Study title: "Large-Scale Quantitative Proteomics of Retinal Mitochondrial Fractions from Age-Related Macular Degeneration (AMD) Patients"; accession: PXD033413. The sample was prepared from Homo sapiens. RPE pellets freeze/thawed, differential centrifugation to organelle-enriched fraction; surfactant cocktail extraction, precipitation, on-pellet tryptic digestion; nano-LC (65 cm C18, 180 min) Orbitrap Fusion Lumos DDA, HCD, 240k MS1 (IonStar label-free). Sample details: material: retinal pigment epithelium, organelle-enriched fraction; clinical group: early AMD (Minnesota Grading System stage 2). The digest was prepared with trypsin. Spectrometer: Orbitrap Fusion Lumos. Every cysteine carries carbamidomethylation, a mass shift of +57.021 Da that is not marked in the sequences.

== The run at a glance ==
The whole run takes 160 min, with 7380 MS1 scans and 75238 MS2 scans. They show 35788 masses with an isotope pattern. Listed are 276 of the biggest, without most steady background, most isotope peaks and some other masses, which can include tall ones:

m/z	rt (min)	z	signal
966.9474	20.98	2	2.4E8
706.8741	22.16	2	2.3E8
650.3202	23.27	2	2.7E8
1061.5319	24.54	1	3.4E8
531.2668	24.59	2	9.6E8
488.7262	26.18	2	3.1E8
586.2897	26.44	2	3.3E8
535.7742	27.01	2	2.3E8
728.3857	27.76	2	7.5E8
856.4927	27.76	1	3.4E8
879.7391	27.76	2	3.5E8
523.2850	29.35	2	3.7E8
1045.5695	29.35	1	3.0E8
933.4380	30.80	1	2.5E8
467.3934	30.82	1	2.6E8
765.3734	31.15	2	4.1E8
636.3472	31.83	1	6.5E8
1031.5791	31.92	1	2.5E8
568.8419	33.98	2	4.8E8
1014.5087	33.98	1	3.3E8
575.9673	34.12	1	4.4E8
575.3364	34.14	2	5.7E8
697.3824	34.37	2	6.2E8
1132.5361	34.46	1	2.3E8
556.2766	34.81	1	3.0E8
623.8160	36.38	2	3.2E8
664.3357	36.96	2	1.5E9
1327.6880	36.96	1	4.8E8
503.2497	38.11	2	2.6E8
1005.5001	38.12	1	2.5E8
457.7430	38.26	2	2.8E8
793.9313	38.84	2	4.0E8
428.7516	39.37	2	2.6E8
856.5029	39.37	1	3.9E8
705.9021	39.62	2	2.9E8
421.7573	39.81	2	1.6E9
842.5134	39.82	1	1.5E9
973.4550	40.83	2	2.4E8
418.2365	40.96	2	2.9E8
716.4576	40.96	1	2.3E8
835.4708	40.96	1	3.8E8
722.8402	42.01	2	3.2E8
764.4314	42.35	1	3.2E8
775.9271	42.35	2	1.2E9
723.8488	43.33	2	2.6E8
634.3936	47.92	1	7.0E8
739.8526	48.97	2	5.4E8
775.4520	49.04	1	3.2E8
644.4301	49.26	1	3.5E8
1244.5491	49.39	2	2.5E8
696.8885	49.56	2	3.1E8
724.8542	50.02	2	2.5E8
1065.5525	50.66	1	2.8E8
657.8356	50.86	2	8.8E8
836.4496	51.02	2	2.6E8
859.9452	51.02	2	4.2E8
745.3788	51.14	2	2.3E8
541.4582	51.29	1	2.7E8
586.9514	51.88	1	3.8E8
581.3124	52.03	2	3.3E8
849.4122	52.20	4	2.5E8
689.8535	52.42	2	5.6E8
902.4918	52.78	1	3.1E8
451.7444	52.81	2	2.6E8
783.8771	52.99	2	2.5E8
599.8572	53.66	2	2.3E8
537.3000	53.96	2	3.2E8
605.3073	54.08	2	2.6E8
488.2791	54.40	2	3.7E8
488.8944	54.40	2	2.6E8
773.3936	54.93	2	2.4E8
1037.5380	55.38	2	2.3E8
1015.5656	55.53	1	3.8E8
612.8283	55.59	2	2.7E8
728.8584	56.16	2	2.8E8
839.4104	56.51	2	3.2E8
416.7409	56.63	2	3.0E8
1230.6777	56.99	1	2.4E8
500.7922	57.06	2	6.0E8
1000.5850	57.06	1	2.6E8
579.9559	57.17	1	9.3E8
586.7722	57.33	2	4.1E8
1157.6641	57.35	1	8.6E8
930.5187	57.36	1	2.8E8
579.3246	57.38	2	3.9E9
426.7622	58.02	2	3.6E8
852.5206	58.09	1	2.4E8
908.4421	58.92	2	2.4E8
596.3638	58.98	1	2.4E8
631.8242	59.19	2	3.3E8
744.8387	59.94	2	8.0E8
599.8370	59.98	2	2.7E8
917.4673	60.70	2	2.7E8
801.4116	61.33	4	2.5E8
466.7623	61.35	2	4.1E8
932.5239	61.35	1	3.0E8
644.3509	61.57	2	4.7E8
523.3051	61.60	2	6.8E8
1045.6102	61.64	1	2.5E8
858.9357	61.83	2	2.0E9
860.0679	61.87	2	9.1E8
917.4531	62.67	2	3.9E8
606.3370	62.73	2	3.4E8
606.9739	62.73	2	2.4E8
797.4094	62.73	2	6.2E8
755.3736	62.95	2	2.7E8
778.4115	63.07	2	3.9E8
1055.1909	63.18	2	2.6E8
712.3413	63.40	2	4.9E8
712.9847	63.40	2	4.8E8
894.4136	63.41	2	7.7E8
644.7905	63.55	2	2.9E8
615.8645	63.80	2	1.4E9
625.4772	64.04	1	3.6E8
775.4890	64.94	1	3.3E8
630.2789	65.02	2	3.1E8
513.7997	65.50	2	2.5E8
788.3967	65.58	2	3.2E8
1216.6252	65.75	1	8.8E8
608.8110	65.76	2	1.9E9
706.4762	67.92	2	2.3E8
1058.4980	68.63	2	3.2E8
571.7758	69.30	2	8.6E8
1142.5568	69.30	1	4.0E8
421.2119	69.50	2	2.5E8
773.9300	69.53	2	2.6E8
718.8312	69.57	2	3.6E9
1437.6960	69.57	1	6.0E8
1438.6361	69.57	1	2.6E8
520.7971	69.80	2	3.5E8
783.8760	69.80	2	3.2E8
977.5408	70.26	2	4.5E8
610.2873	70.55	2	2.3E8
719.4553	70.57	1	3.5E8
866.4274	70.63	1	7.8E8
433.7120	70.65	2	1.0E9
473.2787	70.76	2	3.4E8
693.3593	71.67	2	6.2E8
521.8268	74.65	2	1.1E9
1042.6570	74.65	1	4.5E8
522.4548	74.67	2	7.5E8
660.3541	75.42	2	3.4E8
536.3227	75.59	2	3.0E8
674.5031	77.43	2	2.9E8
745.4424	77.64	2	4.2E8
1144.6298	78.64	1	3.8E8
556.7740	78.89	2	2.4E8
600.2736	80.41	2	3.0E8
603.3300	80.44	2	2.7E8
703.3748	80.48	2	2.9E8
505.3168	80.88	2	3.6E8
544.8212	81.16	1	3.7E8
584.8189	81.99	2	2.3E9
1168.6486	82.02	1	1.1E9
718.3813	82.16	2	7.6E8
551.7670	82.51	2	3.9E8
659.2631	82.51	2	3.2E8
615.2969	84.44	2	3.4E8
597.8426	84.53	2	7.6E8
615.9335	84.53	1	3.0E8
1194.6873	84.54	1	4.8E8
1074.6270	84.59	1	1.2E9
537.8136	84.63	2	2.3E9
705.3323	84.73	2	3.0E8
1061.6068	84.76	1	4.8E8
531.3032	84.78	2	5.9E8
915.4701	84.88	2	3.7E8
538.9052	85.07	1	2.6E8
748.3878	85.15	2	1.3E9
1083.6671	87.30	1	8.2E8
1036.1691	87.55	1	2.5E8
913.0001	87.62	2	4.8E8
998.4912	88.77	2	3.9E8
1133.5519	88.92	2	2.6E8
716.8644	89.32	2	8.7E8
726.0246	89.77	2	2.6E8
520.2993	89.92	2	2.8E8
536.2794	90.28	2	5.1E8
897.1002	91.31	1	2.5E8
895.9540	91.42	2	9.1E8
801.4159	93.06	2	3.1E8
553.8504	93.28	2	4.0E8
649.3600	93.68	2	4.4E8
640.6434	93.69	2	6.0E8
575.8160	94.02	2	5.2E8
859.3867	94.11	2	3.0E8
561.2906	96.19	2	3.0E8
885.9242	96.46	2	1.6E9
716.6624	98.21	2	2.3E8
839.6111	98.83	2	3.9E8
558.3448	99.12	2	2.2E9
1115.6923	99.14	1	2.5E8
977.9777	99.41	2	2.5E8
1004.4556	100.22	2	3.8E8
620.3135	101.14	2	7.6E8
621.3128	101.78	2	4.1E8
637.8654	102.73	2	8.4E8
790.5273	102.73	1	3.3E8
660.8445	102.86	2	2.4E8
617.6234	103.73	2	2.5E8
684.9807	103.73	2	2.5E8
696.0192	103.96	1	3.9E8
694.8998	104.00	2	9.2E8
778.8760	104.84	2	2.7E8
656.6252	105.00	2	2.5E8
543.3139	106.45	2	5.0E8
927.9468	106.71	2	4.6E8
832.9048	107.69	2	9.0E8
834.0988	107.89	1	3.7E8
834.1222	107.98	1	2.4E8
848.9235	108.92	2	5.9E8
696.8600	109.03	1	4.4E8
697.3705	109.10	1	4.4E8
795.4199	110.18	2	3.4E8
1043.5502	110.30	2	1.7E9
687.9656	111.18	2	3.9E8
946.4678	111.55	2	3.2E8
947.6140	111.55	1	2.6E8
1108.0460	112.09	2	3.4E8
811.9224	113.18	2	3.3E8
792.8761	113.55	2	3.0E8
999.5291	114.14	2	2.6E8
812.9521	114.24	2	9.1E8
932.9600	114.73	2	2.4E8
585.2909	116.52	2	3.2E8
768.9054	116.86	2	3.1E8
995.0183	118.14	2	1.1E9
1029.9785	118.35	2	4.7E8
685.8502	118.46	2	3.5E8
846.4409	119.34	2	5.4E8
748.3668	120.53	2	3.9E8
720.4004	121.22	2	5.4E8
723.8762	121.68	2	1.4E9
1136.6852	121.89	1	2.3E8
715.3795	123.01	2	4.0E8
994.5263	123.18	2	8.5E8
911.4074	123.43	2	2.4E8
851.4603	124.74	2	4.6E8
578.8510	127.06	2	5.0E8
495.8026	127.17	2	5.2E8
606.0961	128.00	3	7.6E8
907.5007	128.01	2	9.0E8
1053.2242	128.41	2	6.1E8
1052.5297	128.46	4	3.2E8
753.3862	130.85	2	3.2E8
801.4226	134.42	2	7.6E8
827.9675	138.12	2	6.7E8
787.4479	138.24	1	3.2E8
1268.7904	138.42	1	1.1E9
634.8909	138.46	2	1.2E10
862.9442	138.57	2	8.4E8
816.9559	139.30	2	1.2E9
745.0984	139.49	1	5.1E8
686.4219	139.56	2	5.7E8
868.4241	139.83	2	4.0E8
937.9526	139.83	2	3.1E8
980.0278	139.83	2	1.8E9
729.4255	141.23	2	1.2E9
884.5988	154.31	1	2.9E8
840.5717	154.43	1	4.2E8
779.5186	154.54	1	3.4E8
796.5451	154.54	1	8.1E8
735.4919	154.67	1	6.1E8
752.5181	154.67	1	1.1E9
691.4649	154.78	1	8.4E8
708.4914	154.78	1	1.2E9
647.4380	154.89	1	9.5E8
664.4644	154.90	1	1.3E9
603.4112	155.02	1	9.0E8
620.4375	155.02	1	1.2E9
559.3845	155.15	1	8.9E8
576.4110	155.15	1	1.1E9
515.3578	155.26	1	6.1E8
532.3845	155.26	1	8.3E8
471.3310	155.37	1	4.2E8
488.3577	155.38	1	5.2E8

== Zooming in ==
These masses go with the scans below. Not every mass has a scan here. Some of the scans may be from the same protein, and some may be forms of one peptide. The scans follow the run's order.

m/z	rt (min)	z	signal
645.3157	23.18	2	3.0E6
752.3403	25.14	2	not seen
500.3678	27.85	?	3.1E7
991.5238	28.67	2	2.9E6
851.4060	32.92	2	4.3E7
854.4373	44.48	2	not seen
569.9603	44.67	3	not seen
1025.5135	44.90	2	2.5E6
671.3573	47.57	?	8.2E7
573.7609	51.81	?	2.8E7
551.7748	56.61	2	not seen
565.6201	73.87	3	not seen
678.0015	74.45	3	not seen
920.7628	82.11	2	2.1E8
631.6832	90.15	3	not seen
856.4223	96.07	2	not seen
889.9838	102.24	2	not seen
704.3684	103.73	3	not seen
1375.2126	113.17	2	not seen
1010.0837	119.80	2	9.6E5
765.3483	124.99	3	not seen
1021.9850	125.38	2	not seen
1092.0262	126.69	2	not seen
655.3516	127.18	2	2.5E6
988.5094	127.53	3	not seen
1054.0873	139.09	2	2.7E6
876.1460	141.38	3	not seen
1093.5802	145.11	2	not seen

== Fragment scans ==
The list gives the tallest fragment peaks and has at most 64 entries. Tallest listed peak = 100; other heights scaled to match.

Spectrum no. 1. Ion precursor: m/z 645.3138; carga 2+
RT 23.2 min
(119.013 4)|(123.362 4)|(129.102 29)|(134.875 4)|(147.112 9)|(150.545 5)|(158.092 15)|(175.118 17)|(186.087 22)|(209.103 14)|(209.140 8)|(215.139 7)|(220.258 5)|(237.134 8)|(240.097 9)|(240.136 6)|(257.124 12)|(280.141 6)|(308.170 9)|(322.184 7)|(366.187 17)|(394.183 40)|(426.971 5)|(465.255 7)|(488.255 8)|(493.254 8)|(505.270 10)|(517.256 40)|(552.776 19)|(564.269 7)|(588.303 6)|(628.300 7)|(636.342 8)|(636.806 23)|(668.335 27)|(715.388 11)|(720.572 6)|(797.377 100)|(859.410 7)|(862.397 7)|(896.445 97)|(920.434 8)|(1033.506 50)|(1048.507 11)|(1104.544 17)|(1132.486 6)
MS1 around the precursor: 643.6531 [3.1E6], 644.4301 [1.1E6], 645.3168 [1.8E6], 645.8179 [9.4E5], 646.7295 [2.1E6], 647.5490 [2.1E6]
Putative IDs:
* NAAHVEYSTAAR, 99%
Protein: Elongation factor Tu, mitochondrial (TUFM, P49411)
Ion assignments: y1 175.118, y5 505.270, y6 668.335, y7 797.377, y8 896.445, y9 1033.506, y9 2+ 517.256, y10 1104.544, y10 2+ 552.776, b2 186.087, b3 257.124, b4 394.183, b5 493.254, b3-NH3 240.097, a2 158.092, a4 366.187, a5 465.255, parent-NH3 2+ 636.806, int(AH) 209.103, int(HV-CO) 209.140, int(HV) 237.134, int(AAH) 280.141, int(AHV) 308.170

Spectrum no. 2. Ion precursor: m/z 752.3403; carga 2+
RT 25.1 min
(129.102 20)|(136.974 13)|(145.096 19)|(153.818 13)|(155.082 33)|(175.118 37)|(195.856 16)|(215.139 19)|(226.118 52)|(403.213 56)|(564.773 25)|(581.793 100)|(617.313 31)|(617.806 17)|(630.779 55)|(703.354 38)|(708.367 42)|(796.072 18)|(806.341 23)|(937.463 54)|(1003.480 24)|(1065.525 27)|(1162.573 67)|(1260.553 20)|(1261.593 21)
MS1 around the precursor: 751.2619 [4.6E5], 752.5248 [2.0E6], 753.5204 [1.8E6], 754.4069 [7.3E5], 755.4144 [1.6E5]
Putative IDs: no reliable match

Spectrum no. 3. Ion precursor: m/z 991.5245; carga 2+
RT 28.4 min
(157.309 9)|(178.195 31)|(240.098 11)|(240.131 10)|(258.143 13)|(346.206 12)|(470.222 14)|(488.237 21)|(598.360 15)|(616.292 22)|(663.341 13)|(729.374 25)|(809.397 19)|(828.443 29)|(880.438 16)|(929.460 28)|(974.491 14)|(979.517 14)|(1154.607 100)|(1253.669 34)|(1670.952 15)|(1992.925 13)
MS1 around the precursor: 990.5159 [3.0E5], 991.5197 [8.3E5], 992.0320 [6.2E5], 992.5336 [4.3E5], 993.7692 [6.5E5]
Putative IDs:
* TEKEQIVPKPEEEVAQK, 90%
Protein: Large ribosomal subunit protein uL22 (RPL17, P18621)
Ion assignments: y3 346.206, y8 929.460, y10 1154.607, y11 1253.669, b4 488.237, b5 616.292, b6 729.374, b7 828.443, y2-NH3 258.143, b4-H2O 470.222

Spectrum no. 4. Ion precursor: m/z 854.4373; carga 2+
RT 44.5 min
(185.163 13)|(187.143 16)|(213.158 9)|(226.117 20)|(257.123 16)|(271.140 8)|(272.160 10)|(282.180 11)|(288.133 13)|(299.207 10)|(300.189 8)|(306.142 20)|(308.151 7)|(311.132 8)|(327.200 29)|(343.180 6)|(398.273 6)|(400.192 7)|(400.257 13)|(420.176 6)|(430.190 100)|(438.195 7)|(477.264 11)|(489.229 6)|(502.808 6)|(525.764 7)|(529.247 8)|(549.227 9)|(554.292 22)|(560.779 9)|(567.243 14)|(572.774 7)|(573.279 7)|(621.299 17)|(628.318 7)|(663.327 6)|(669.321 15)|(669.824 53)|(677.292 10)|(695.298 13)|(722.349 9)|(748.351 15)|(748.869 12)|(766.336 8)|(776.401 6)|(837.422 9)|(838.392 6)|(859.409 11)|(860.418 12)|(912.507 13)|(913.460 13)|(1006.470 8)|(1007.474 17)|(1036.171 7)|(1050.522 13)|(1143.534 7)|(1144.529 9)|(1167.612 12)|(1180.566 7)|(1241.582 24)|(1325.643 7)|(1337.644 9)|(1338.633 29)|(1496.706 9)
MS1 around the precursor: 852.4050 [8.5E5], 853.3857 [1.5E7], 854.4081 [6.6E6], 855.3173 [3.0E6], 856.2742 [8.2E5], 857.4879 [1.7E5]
Putative IDs:
* VLSAPPHFHFGQTNR, 90%
Protein: Elongation factor 1-gamma (EEF1G, P26641)
Ion assignments: y6 722.349, y7 859.409, y8 1006.470, y9 1143.534, y11 1337.644, y11 2+ 669.321, y13 2+ 748.351, b2 213.158, b3 300.189, b3-H2O 282.180, a2 185.163, y9 isotope 1144.529

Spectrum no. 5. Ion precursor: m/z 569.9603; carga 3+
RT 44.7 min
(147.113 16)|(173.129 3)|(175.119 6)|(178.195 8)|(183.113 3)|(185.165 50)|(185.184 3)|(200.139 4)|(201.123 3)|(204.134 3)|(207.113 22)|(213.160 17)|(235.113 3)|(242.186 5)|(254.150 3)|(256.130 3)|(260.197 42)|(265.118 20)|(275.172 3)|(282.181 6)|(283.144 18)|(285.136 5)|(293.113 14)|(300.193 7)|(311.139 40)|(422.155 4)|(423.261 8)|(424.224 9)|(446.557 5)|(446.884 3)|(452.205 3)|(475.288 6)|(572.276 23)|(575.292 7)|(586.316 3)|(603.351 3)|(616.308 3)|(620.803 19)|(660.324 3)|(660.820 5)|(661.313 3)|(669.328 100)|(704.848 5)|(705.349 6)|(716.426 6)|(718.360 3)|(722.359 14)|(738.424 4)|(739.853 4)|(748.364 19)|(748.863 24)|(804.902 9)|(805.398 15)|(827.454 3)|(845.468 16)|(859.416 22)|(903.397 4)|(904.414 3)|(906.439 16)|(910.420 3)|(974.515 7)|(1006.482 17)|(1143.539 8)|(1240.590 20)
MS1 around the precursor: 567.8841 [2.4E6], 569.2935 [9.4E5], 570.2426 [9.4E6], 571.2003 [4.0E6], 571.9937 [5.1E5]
The same neutral mass as scan 4, at another charge and at about the same time. Recurring here: that scan's b2, b3, y6, y7, y8, y9, y11 2+ and y13 2+.
Putative IDs:
* VLSAPPHFHFGQTNR, 99%
Protein: Elongation factor 1-gamma (EEF1G, P26641)
Ion assignments: y1 175.119, y5 575.292, y6 722.359, y7 859.416, y8 1006.482, y9 1143.539, y9 2+ 572.276, y10 1240.590, y10 2+ 620.803, y11 2+ 669.328, y12 2+ 704.848, y13 2+ 748.364, y14 2+ 804.902, b2 213.160, b3 300.193, y11-H2O 2+ 660.324, y11-NH3 2+ 660.820, y13-NH3 2+ 739.853, b3-H2O 282.181, a2 185.165, int(LS-CO) 173.129, int(LS-H2O) 183.113, int(LS) 201.123, int(SAP) 256.130, int(HF) 285.136, y12 2+ isotope 705.349, y13 2+ isotope 748.863, y14 2+ isotope 805.398

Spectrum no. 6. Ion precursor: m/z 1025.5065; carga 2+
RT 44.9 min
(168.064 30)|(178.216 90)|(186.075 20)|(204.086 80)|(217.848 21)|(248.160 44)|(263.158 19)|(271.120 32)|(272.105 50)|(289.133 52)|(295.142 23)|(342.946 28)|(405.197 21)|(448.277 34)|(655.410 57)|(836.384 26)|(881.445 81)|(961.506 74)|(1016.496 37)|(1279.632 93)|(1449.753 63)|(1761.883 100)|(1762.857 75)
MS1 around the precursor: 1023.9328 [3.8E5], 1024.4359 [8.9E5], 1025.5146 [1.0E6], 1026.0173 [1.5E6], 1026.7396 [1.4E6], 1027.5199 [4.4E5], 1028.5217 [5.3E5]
Putative IDs:
* CKPSQGLSTEENLSASITK, 90%
Protein: Transmembrane anterior posterior transformation protein 1 homolog (TAPT1, Q6NXT6)
Ion assignments: y2 248.160, y4 448.277, y12 1279.632, y14 1449.753, y17 1761.883, y17 2+ 881.445, b2 289.133, b2-H2O 271.120, b2-NH3 272.105, b16-H2O 2+ 836.384, parent-H2O 2+ 1016.496

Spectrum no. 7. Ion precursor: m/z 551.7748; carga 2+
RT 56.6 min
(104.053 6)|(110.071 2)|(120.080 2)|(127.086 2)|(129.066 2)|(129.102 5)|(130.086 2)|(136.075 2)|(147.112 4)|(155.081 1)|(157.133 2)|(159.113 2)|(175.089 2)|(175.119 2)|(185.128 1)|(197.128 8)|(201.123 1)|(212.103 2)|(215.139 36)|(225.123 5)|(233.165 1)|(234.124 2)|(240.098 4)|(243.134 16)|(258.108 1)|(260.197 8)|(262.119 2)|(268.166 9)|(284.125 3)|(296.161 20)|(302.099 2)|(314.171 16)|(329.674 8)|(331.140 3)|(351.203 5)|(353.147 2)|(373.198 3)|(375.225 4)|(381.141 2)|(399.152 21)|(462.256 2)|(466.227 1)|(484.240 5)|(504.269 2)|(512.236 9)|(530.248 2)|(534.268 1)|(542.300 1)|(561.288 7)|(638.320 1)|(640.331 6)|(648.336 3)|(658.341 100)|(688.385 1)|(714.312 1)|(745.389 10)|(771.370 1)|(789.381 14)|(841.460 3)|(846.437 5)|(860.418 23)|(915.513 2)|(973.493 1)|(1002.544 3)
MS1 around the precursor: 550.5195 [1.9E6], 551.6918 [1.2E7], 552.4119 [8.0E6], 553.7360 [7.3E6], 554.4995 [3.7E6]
Putative IDs:
* ELAMPGEDLK, 99%
Protein: Elongation factor Tu, mitochondrial (TUFM, P49411)
Ion assignments: y1 147.112, y2 260.197, y3 375.225, y4 504.269, y5 561.288, y6 658.341, y6 2+ 329.674, y7 789.381, y8 860.418, b2 243.134, b3 314.171, y1-H2O 129.102, y1-NH3 130.086, y6-H2O 640.331, y7-H2O 771.370, b2-H2O 225.123, b3-H2O 296.161, a2 215.139, int(PG-CO) 127.086, int(PG) 155.081, int(LA-CO) 157.133, int(LA) 185.128, int(PGE) 284.125, int(GED) 302.099, int(PGED) 399.152, int(PGEDL) 512.236, immonium M 104.053
Apparently also in the isolation window: EQTPWDSIK, charge 2, m/z 552.27; its peaks: b2 258.108, y4 462.256, y5 648.336, y6 745.389, y7 846.437

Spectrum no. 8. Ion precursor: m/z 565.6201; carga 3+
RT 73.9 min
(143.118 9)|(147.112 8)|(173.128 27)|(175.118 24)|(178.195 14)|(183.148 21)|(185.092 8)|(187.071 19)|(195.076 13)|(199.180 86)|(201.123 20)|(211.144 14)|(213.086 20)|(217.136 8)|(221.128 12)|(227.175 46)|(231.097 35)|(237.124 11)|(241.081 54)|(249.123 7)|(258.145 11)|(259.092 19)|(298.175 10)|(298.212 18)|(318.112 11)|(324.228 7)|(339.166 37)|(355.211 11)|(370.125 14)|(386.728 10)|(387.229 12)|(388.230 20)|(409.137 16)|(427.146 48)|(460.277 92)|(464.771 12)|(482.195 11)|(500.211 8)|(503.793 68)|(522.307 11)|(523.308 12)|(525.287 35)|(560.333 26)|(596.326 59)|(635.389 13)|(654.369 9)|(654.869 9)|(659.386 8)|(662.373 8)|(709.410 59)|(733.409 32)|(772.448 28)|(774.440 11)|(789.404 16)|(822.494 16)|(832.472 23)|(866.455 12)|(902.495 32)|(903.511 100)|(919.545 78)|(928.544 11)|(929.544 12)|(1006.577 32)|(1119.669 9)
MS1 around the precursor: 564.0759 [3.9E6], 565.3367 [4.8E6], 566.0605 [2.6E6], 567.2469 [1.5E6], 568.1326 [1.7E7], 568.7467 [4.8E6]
Putative IDs:
* EEEGMLSPILAHGGVR, 99%
Protein: AP-1 complex subunit mu-1 (AP1M1, Q9BXS5)
Ion assignments: y1 175.118, y4 388.230, y5 525.287, y6 596.326, y7 709.410, y7 2+ 355.211, y8 822.494, y9 919.545, y9 2+ 460.277, y10 1006.577, y10 2+ 503.793, y11 1119.669, y11 2+ 560.333, y13 2+ 654.369, b2 259.092, b2-H2O 241.081, b3-H2O 370.125, b4-H2O 427.146, a2 231.097, int(LS-CO) 173.128, int(PI-CO) 183.148, int(SP) 185.092, int(EG) 187.071, int(IL-CO) 199.180, int(LS) 201.123, int(PI) 211.144, int(IL) 227.175, int(LSP) 298.175, int(ILA) 298.212, int(EGM) 318.112, int(PIL) 324.228, y13 2+ isotope 654.869

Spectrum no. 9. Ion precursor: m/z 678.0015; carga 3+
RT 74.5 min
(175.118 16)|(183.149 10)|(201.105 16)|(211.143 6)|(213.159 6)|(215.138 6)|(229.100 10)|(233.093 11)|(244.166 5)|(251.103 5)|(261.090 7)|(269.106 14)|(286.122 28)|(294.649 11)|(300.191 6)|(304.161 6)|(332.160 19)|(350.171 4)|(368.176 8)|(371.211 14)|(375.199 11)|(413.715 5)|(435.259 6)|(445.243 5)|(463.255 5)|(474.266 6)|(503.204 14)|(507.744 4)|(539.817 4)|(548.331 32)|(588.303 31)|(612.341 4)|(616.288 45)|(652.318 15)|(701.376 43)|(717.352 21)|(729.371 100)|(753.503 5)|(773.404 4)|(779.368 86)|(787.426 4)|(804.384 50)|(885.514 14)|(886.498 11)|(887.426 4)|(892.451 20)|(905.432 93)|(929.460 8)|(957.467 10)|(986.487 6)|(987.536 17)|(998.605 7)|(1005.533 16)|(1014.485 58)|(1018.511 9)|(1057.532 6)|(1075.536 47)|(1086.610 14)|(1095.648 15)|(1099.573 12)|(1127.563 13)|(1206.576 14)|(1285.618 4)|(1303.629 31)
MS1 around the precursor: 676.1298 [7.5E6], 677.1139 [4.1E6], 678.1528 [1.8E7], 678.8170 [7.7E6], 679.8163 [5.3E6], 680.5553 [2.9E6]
Putative IDs:
* ARDCLIPMGITSENVAER, 99%
Protein: 3-ketoacyl-CoA thiolase, peroxisomal (ACAA1, P09110)
Ion assignments: y1 175.118, y2 304.161, y3 375.199, y4 474.266, y5 588.303, y6 717.352, y7 804.384, y8 905.432, y9 1018.511, y10 1075.536, y11 1206.576, y12 1303.629, y12 2+ 652.318, b4 503.204, b5 616.288, b6 729.371, b7 2+ 413.715, b8 957.467, b9 1014.485, b9 2+ 507.744, b10 1127.563, y6-H2O 2+ 350.171, y8-H2O 887.426, y10-H2O 1057.532, y12-H2O 1285.618, a6 701.376, a9 986.487, a10 1099.573, int(IP-CO) 183.149, int(PM-CO) 201.105, int(IP) 211.143, int(IT) 215.138, int(PM) 229.100, int(PMG) 286.122

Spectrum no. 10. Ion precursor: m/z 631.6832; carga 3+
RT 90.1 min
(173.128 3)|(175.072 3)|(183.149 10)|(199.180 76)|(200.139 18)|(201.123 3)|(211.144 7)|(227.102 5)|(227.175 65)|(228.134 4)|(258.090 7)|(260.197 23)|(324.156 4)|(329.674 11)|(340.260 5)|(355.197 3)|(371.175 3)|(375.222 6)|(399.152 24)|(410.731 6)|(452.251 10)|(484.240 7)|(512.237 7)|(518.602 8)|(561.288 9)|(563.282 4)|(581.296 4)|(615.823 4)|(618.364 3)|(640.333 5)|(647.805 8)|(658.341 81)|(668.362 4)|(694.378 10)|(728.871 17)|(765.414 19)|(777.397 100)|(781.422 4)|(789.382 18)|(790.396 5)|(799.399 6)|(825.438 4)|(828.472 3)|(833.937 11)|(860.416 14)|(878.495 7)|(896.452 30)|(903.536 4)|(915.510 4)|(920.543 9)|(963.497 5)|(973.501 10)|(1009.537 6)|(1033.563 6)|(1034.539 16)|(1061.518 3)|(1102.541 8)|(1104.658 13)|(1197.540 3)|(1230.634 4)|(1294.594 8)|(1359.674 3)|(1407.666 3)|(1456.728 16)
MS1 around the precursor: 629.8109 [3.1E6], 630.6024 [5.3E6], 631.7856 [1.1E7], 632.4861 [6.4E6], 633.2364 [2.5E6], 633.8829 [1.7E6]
Relative to scan 7, the neutral mass is about 790.49 Da heavier. The peaks in common include that scan's y2, y3, y5, y6, y6 2+, y7 and y8. Moved by the same mass: scan 7's b3 to 1104.658 (b10 here).
Putative IDs:
* IILPPEKELAMPGEDLK, 99%
Protein: Elongation factor Tu, mitochondrial (TUFM, P49411)
Ion assignments: y2 260.197, y3 375.222, y5 561.288, y6 658.341, y6 2+ 329.674, y7 789.382, y8 860.416, y9 973.501, y10 1102.541, y11 1230.634, y11 2+ 615.823, y12 1359.674, y13 1456.728, y13 2+ 728.871, y14 2+ 777.397, y14 3+ 518.602, y15 2+ 833.937, b2 227.175, b3 340.260, b8 920.543, b10 1104.658, b11 2+ 618.364, y6-H2O 640.333, a2 199.180, int(LP-CO) 183.149, int(LP) 211.144, int(PE) 227.102, int(PPE) 324.156, int(PEK) 355.197, int(PGED) 399.152, int(PPEK) 452.251, int(PEKE) 484.240, int(PGEDL) 512.237, int(PPEKE) 581.296, int(PEKELA) 668.362, int(PPEKEL) 694.378

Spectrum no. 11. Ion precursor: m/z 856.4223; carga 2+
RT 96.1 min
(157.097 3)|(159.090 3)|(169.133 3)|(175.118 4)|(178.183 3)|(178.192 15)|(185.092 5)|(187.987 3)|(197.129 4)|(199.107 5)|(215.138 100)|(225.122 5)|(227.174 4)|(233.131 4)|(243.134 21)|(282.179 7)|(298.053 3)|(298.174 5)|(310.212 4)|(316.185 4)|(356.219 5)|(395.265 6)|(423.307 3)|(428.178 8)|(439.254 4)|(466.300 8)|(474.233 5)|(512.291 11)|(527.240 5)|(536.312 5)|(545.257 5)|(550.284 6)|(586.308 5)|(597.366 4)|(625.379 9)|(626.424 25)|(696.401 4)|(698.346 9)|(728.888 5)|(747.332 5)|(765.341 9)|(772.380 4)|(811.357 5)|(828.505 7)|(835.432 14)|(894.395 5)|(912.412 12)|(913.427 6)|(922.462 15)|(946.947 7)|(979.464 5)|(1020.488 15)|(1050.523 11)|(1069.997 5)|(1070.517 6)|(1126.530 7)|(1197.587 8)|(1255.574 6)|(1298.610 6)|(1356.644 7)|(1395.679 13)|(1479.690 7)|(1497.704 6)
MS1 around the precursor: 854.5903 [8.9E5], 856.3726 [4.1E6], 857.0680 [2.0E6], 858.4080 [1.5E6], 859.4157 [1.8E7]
Putative IDs:
* ELLTEFGYKGEETPV, 99%
Protein: Elongation factor Tu, mitochondrial (TUFM, P49411)
Ion assignments: y2 215.138, y3 316.185, y8 922.462, y9 979.464, y10 1126.530, y11 1255.574, y12 1356.644, b2 243.134, b3 356.219, b5 586.308, b13 1497.704, y2-H2O 197.129, y3-H2O 298.174, b2-H2O 225.122, b4-H2O 439.254, b7-H2O 772.380, b13-H2O 1479.690

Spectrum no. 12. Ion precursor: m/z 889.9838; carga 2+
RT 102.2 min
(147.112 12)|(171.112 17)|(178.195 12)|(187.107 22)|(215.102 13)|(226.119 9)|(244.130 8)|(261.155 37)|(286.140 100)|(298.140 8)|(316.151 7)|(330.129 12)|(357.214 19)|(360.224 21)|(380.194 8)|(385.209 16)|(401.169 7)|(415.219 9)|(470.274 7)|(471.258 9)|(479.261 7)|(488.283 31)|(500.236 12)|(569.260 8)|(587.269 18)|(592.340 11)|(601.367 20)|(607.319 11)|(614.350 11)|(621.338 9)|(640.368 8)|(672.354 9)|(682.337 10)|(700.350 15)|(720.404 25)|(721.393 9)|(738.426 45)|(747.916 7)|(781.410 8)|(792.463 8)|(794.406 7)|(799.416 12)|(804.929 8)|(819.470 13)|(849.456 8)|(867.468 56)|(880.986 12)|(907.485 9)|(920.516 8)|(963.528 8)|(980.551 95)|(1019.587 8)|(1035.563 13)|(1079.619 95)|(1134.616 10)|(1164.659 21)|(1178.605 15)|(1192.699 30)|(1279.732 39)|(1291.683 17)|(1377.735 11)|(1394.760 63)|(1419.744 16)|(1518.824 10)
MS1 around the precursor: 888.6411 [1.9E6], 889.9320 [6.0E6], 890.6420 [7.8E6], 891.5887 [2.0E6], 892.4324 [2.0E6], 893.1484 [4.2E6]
Putative IDs:
* GLDVDSLVIEHIQVNK, 99%
Protein: Large ribosomal subunit protein uL22 (RPL17, P18621)
Ion assignments: y1 147.112, y2 261.155, y3 360.224, y4 488.283, y5 601.367, y6 738.426, y7 867.468, y8 980.551, y9 1079.619, y10 1192.699, y11 1279.732, y11 2+ 640.368, y12 1394.760, y14 2+ 804.929, b2 171.112, b3 286.140, b4 385.209, b5 500.236, b6 587.269, b7 700.350, b8 799.416, b11 1178.605, b12 1291.683, b13 1419.744, b14 1518.824, y2-NH3 244.130, y4-H2O 470.274, y4-NH3 471.258, y6-NH3 721.393, y7-H2O 849.456, y8-NH3 963.528, y12-NH3 1377.735, b6-H2O 569.260, b7-H2O 682.337, b8-H2O 781.410, a4 357.214, a7 672.354, parent-H2O 2+ 880.986, int(DV-CO) 187.107, int(DV) 215.102, int(DSL-H2O) 298.140, int(DSL) 316.151, int(DVD) 330.129, int(IEH) 380.194, int(VDSL) 415.219, int(VIEH) 479.261

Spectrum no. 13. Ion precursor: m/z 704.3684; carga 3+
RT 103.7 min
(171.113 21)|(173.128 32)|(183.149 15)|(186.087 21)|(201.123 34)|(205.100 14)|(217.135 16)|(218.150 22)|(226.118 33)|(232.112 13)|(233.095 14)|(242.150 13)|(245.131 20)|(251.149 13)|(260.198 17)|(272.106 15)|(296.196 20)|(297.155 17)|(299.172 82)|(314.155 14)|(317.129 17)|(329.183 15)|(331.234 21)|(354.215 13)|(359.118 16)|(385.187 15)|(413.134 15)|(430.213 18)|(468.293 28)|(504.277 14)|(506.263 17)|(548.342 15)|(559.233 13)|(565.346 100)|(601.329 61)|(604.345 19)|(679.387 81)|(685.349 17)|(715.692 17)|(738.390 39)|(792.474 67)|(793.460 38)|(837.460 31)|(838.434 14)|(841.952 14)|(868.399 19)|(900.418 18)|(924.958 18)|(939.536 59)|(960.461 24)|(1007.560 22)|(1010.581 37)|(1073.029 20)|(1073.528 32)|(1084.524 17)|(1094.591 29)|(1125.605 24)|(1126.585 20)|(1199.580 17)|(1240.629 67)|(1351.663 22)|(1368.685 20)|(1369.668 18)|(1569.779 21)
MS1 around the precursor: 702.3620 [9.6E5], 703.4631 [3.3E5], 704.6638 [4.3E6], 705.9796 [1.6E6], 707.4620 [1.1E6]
Putative IDs:
* LGQMLSIQDDAFINPHLAK, 99%
Protein: Atypical kinase COQ8A, mitochondrial (COQ8A, Q8NI60)
Ion assignments: y2 218.150, y3 331.234, y4 468.293, y5 565.346, y6 679.387, y7 792.474, y8 939.536, y9 1010.581, y10 1125.605, y11 1240.629, y12 1368.685, b2 171.113, b3 299.172, b4 430.213, y2-NH3 201.123, y12-NH3 1351.663, int(GQ) 186.087, int(ML-CO) 217.135, int(IQ) 242.150, int(ML) 245.131, int(HL) 251.149, int(GQM) 317.129, int(SIQ) 329.183, int(QDD) 359.118

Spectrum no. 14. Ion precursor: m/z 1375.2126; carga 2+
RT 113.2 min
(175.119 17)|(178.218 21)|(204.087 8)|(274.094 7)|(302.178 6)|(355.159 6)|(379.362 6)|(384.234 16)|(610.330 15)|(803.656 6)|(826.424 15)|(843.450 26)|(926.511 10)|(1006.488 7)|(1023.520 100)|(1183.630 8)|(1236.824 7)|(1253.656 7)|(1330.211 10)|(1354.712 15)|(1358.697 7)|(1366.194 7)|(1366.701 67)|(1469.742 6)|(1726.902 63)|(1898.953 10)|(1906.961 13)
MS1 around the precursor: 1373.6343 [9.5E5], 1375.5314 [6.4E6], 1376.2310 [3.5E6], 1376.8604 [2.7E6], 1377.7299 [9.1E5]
Putative IDs:
* NLRPEQLGDICVGNVLQPGAGAIMAR, 90%
Protein: 3-ketoacyl-CoA thiolase, peroxisomal (ACAA1, P09110)
Ion assignments: y1 175.119, y9 843.450, y14 1354.712, y17 1726.902, y19 1898.953, b3 384.234, b5 610.330, b9 1023.520, b17 1906.961, y9-NH3 826.424, b9-NH3 1006.488, parent-NH3 2+ 1366.701, int(PEQ) 355.159

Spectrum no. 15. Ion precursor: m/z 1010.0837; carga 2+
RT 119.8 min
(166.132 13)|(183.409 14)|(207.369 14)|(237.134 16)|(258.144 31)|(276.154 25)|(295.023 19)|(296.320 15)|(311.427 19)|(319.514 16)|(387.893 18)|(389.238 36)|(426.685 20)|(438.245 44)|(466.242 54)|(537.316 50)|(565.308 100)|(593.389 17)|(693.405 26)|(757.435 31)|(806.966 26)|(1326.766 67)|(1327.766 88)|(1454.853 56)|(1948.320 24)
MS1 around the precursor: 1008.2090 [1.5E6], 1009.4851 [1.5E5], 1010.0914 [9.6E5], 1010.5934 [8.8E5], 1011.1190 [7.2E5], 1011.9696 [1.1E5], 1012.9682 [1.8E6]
Putative IDs:
* LNTHVKPLIWIESVIEK, 90%
Protein: AP-1 complex subunit mu-1 (AP1M1, Q9BXS5)
Ion assignments: y2 276.154, y3 389.238, y11 1326.766, y12 1454.853, b4 466.242, b5 565.308, b6 693.405, y2-H2O 258.144, b13-H2O 2+ 757.435, b14-H2O 2+ 806.966, a4 438.245, a5 537.316, int(HV) 237.134, y11 isotope 1327.766

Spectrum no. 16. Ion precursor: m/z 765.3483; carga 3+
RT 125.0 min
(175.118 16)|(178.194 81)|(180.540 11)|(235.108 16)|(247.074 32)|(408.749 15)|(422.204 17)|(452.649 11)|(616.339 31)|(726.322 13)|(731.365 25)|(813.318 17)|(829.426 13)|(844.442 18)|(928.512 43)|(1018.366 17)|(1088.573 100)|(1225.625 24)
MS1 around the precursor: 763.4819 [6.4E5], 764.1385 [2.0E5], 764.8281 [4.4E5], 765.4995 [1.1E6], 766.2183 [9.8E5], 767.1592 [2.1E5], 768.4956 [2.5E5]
Putative IDs:
* MDFDEFFHHPFLDASPSVR, 90%
Protein: Serine/threonine-protein kinase ULK1 (ULK1, O75385)
Ion assignments: y1 175.118, y6 616.339, y7 731.365, y8 844.442, y10 1088.573, y11 1225.625, b2 247.074

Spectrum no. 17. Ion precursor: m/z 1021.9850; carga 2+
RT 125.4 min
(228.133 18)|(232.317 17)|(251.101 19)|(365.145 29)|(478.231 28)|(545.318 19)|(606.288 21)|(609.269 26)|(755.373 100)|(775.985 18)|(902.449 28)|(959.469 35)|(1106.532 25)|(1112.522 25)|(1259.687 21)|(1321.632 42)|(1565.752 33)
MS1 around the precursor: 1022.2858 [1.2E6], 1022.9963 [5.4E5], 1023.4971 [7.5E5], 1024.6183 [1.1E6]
Putative IDs:
* YSNIMISQFGFPYANYK, 99%
Protein: Exostosin-like 2 (EXTL2, Q9UBQ6)
Ion assignments: y6 755.373, y7 902.449, y8 959.469, y9 1106.532, y11 1321.632, y13 1565.752, b2 251.101, b3 365.145, b4 478.231, b5 609.269, int(NI) 228.133

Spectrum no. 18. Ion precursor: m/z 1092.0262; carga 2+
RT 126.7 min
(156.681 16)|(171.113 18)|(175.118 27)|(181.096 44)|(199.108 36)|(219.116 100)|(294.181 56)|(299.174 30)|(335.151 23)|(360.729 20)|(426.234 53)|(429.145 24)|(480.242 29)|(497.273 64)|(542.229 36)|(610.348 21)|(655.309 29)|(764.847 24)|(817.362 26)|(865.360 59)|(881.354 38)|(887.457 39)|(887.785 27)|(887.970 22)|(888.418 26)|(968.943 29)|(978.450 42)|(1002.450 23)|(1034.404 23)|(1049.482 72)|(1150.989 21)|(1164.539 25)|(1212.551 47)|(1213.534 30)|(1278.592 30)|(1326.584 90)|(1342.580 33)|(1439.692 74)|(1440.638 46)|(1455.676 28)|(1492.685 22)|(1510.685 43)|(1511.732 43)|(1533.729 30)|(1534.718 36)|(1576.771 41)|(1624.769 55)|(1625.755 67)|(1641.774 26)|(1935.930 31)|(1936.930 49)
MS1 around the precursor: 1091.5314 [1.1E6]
Putative IDs: unidentified
Several fragments fit a peptide of similar m/z: M(ox)VPTINAINYALGNEMVCR, charge 2, m/z 1091.52; its peaks: y1 175.118, y2 335.151, y7 865.360, y8 978.450, y9 1049.482, y10 1212.551, y11 1326.584, y17 1935.930

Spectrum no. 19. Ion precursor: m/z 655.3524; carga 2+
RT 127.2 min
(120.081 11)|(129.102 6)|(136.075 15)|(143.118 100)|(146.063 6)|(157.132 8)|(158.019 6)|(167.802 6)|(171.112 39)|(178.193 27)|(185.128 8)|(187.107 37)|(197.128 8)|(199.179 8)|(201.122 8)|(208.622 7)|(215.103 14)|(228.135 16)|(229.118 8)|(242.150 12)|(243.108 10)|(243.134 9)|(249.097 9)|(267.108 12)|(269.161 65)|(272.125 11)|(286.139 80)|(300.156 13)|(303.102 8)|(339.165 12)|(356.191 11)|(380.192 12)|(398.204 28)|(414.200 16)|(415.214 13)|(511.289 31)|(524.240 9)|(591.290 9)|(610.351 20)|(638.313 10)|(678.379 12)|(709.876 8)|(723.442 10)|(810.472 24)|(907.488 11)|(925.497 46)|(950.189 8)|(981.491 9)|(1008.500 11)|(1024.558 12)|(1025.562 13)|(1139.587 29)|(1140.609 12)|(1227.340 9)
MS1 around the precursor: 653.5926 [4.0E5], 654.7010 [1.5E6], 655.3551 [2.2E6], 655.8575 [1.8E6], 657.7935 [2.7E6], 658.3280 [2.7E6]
Against scan 12, the neutral mass is about 469.26 Da lighter. Shared peaks include scan 12's b2 and b3. Shifted by that mass: scan 12's y6 to 269.161 (y2 here), y7 to 398.204 (y3 here), y8 to 511.289 (y4 here), y9 to 610.351 (y5 here), y10 to 723.442 (y6 here).
Putative IDs:
* GLDVDSLVIEHI, 99%
Protein: Large ribosomal subunit protein uL22 (RPL17, P18621)
Ion assignments: y2 269.161, y3 398.204, y4 511.289, y5 610.351, y6 723.442, y7 810.472, y8 925.497, y9 1024.558, y10 1139.587, b2 171.112, b3 286.139, y3-H2O 380.192, y8-H2O 907.488, a2 143.118, int(DV-CO) 187.107, int(SL) 201.122, int(DV) 215.103, int(LD) 229.118, int(IE) 243.134, int(EH-H2O) 249.097, int(EH) 267.108, y9 isotope 1025.562

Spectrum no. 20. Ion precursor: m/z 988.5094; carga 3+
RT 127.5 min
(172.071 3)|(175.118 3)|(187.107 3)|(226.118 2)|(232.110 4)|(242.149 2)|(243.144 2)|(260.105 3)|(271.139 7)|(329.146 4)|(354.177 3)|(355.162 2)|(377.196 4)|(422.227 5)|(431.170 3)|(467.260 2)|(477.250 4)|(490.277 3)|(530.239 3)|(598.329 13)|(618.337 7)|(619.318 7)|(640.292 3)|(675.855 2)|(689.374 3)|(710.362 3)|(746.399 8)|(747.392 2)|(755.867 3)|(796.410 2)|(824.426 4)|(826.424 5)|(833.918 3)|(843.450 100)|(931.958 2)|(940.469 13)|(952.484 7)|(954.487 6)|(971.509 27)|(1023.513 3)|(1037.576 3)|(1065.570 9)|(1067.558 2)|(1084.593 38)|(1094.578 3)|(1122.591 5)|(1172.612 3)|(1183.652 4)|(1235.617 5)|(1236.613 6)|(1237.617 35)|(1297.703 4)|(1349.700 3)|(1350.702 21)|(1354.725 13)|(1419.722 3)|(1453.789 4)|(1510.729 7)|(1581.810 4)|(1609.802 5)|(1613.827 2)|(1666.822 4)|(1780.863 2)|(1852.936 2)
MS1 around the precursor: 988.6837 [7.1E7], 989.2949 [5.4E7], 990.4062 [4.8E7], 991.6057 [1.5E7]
Compared with scan 14, the neutral mass is about 214.10 Da heavier. Shared peaks include scan 14's y1, y9 and y14. Shifted by that mass: scan 14's b3 to 598.329 (b5 here), b5 to 824.426 (b7 here), b9 to 1237.617 (b11 here).
Putative IDs:
* DVNLRPEQLGDICVGNVLQPGAGAIMAR, 99%
Protein: 3-ketoacyl-CoA thiolase, peroxisomal (ACAA1, P09110)
Ion assignments: y1 175.118, y3 377.196, y4 490.277, y6 618.337, y7 689.374, y8 746.399, y9 843.450, y9 2+ 422.227, y10 971.509, y11 1084.593, y12 1183.652, y13 1297.703, y14 1354.725, y15 1453.789, y16 1613.827, b3 329.146, b5 598.329, b7 824.426, b8 952.484, b9 1065.570, b10 1122.591, b11 1237.617, b11 2+ 619.318, b12 1350.702, b12 2+ 675.855, b13 1510.729, b13 2+ 755.867, b14 1609.802, b15 1666.822, b15 2+ 833.918, b16 1780.863, b17 2+ 940.469, y9-NH3 826.424, y10-NH3 954.487, y11-NH3 1067.558, b17-NH3 2+ 931.958, a2 187.107, a9 1037.576, a14 1581.810, int(GN) 172.071, int(QP) 226.118, int(CV-CO) 232.110, int(QL) 242.149, int(CV) 260.105, int(VGN) 271.139, int(QPGA) 354.177, int(PEQ) 355.162, int(CVGN) 431.170, int(PGAGAI) 467.260, int(PEQLGD) 640.292

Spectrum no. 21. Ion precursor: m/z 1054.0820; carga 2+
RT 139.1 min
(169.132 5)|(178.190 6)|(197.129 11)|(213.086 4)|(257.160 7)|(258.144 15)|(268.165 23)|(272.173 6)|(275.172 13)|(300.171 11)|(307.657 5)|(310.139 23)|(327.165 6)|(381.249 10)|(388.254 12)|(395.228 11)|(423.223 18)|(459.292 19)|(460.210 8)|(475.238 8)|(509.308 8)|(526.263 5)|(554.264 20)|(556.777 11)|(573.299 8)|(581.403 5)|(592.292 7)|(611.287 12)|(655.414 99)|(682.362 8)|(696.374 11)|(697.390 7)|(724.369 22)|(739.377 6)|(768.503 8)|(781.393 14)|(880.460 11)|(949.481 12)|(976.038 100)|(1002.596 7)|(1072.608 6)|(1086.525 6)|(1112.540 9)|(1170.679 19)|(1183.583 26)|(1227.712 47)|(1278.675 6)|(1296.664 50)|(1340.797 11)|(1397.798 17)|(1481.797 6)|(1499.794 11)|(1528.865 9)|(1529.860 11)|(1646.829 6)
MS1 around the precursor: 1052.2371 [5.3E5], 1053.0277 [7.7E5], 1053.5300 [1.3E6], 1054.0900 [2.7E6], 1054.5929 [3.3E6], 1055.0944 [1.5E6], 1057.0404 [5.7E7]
Putative IDs:
* GVPPDIMGIGPAYAIPVALQK, 99%
Protein: 3-ketoacyl-CoA thiolase, peroxisomal (ACAA1, P09110)
Ion assignments: y2 275.172, y3 388.254, y4 459.292, y6 655.414, y7 768.503, y9 1002.596, y11 1170.679, y12 1227.712, y13 1340.797, y14 1397.798, y15 1528.865, y19 2+ 976.038, b9 880.460, y2-H2O 257.160, y2-NH3 258.144, int(VP-CO) 169.132, int(VP) 197.129, int(PD) 213.086, int(IGP) 268.165, int(PPD) 310.139, int(AIPV) 381.249, int(PPDI) 423.223, int(PVALQ) 509.308, int(PPDIM) 554.264, int(PPDIMG) 611.287, y15 isotope 1529.860

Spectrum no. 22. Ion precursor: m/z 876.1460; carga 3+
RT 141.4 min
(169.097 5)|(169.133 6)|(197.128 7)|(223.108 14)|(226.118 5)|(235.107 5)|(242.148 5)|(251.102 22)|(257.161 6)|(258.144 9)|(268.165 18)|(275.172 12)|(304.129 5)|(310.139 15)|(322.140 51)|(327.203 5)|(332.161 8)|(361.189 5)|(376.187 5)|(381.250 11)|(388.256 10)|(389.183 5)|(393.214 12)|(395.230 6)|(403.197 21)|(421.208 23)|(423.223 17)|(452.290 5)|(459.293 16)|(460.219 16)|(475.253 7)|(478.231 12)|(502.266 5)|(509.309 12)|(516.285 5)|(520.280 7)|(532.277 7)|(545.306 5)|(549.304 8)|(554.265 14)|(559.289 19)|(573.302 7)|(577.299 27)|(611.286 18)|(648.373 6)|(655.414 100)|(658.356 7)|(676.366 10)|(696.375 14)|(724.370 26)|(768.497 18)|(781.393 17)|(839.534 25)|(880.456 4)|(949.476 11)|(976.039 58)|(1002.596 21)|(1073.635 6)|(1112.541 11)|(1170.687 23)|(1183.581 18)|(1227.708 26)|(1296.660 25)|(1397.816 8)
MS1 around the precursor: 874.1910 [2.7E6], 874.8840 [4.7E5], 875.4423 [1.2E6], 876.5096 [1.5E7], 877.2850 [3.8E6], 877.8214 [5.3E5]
Against scan 21, this peptide measures about 519.27 Da heavier. The peaks in common include that scan's y4, y6, y7, y9, y11, y12, y14 and y19 2+.
Putative IDs:
* SYAVVGVPPDIMGIGPAYAIPVALQK, 99%
Protein: 3-ketoacyl-CoA thiolase, peroxisomal (ACAA1, P09110)
Ion assignments: y2 275.172, y3 388.256, y4 459.293, y6 655.414, y7 768.497, y8 839.534, y9 1002.596, y10 1073.635, y11 1170.687, y12 1227.708, y14 1397.816, y19 2+ 976.039, b2 251.102, b3 322.140, b4 421.208, b5 520.280, b6 577.299, b7 676.366, y2-H2O 257.161, y2-NH3 258.144, b3-H2O 304.129, b4-H2O 403.197, b5-H2O 502.266, b6-H2O 559.289, b7-H2O 658.356, a2 223.108, a4 393.214, a6 549.304, a7 648.373, int(PA) 169.097, int(VP-CO) 169.133, int(VP) 197.128, int(GPA) 226.118, int(YA) 235.107, int(LQ) 242.148, int(IGP) 268.165, int(PPD) 310.139, int(AVVG) 327.203, int(PAY) 332.161, int(AIPV) 381.250, int(GPAY) 389.183, int(PPDI) 423.223, int(PVALQ) 509.309, int(PAYAI) 516.285, int(PPDIM) 554.265, int(PPDIMG) 611.286

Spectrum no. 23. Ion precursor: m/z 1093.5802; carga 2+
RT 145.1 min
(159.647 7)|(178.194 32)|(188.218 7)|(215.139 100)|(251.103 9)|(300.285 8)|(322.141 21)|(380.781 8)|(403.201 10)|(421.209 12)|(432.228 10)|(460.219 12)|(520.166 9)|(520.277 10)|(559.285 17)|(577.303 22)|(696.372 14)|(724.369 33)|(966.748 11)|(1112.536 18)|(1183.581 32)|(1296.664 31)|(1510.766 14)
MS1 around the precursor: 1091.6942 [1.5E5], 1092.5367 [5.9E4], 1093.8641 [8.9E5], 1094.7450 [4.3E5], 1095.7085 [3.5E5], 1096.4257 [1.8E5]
Compared with scan 22, the neutral mass is about 440.27 Da lighter. The peaks in common include that scan's b2, b3, b4, b5 and b6. Shifted by that mass: scan 22's y6 to 215.139 (y2 here).
Putative IDs:
* SYAVVGVPPDIMGIGPAYAIPV, 90%
Protein: 3-ketoacyl-CoA thiolase, peroxisomal (ACAA1, P09110)
Ion assignments: y2 215.139, b2 251.103, b3 322.141, b4 421.209, b5 520.277, b6 577.303, b4-H2O 403.201, b6-H2O 559.285

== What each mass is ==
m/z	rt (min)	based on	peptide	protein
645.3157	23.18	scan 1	NAAHVEYSTAAR	TUFM
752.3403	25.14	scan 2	unlabelled	-
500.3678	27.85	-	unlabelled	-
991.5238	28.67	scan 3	TEKEQIVPKPEEEVAQK	RPL17
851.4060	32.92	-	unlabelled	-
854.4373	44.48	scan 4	VLSAPPHFHFGQTNR	EEF1G
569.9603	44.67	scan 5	VLSAPPHFHFGQTNR	EEF1G
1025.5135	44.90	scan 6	CKPSQGLSTEENLSASITK	TAPT1
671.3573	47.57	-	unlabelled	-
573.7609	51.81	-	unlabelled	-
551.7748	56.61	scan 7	ELAMPGEDLK	TUFM
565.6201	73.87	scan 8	EEEGMLSPILAHGGVR	AP1M1
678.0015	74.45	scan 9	ARDCLIPMGITSENVAER	ACAA1
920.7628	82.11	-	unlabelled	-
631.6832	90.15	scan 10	IILPPEKELAMPGEDLK	TUFM
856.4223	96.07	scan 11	ELLTEFGYKGEETPV	TUFM
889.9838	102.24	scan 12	GLDVDSLVIEHIQVNK	RPL17
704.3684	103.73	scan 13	LGQMLSIQDDAFINPHLAK	COQ8A
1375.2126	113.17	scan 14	NLRPEQLGDICVGNVLQPGAGAIMAR	ACAA1
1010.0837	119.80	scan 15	LNTHVKPLIWIESVIEK	AP1M1
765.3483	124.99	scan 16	MDFDEFFHHPFLDASPSVR	ULK1
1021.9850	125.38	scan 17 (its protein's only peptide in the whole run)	YSNIMISQFGFPYANYK	EXTL2 (rests on one peptide)
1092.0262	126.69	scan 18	unlabelled	-
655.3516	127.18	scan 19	GLDVDSLVIEHI	RPL17
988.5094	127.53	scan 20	DVNLRPEQLGDICVGNVLQPGAGAIMAR	ACAA1
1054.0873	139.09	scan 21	GVPPDIMGIGPAYAIPVALQK	ACAA1
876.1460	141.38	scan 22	SYAVVGVPPDIMGIGPAYAIPVALQK	ACAA1
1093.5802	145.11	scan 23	SYAVVGVPPDIMGIGPAYAIPV	ACAA1

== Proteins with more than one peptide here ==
- Scans 1, 7, 10 and 11: 4 peptides of Elongation factor Tu, mitochondrial (TUFM, P49411). These scans cover residues 112-123, 204-218 and 392-408 of its 455 residues.
- Scans 3, 12 and 19: 3 peptides of Large ribosomal subunit protein uL22 (RPL17, P18621). These scans cover residues 106-121 and 151-167 of its 184 residues.
- Scans 8 and 15: 2 peptides of AP-1 complex subunit mu-1 (AP1M1, Q9BXS5). These scans cover residues 41-56 and 269-285 of its 423 residues.
- Scans 9, 14, 20, 21, 22 and 23: 6 peptides of 3-ketoacyl-CoA thiolase, peroxisomal (ACAA1, P09110). These scans cover residues 75-102, 174-191 and 306-331 of its 424 residues.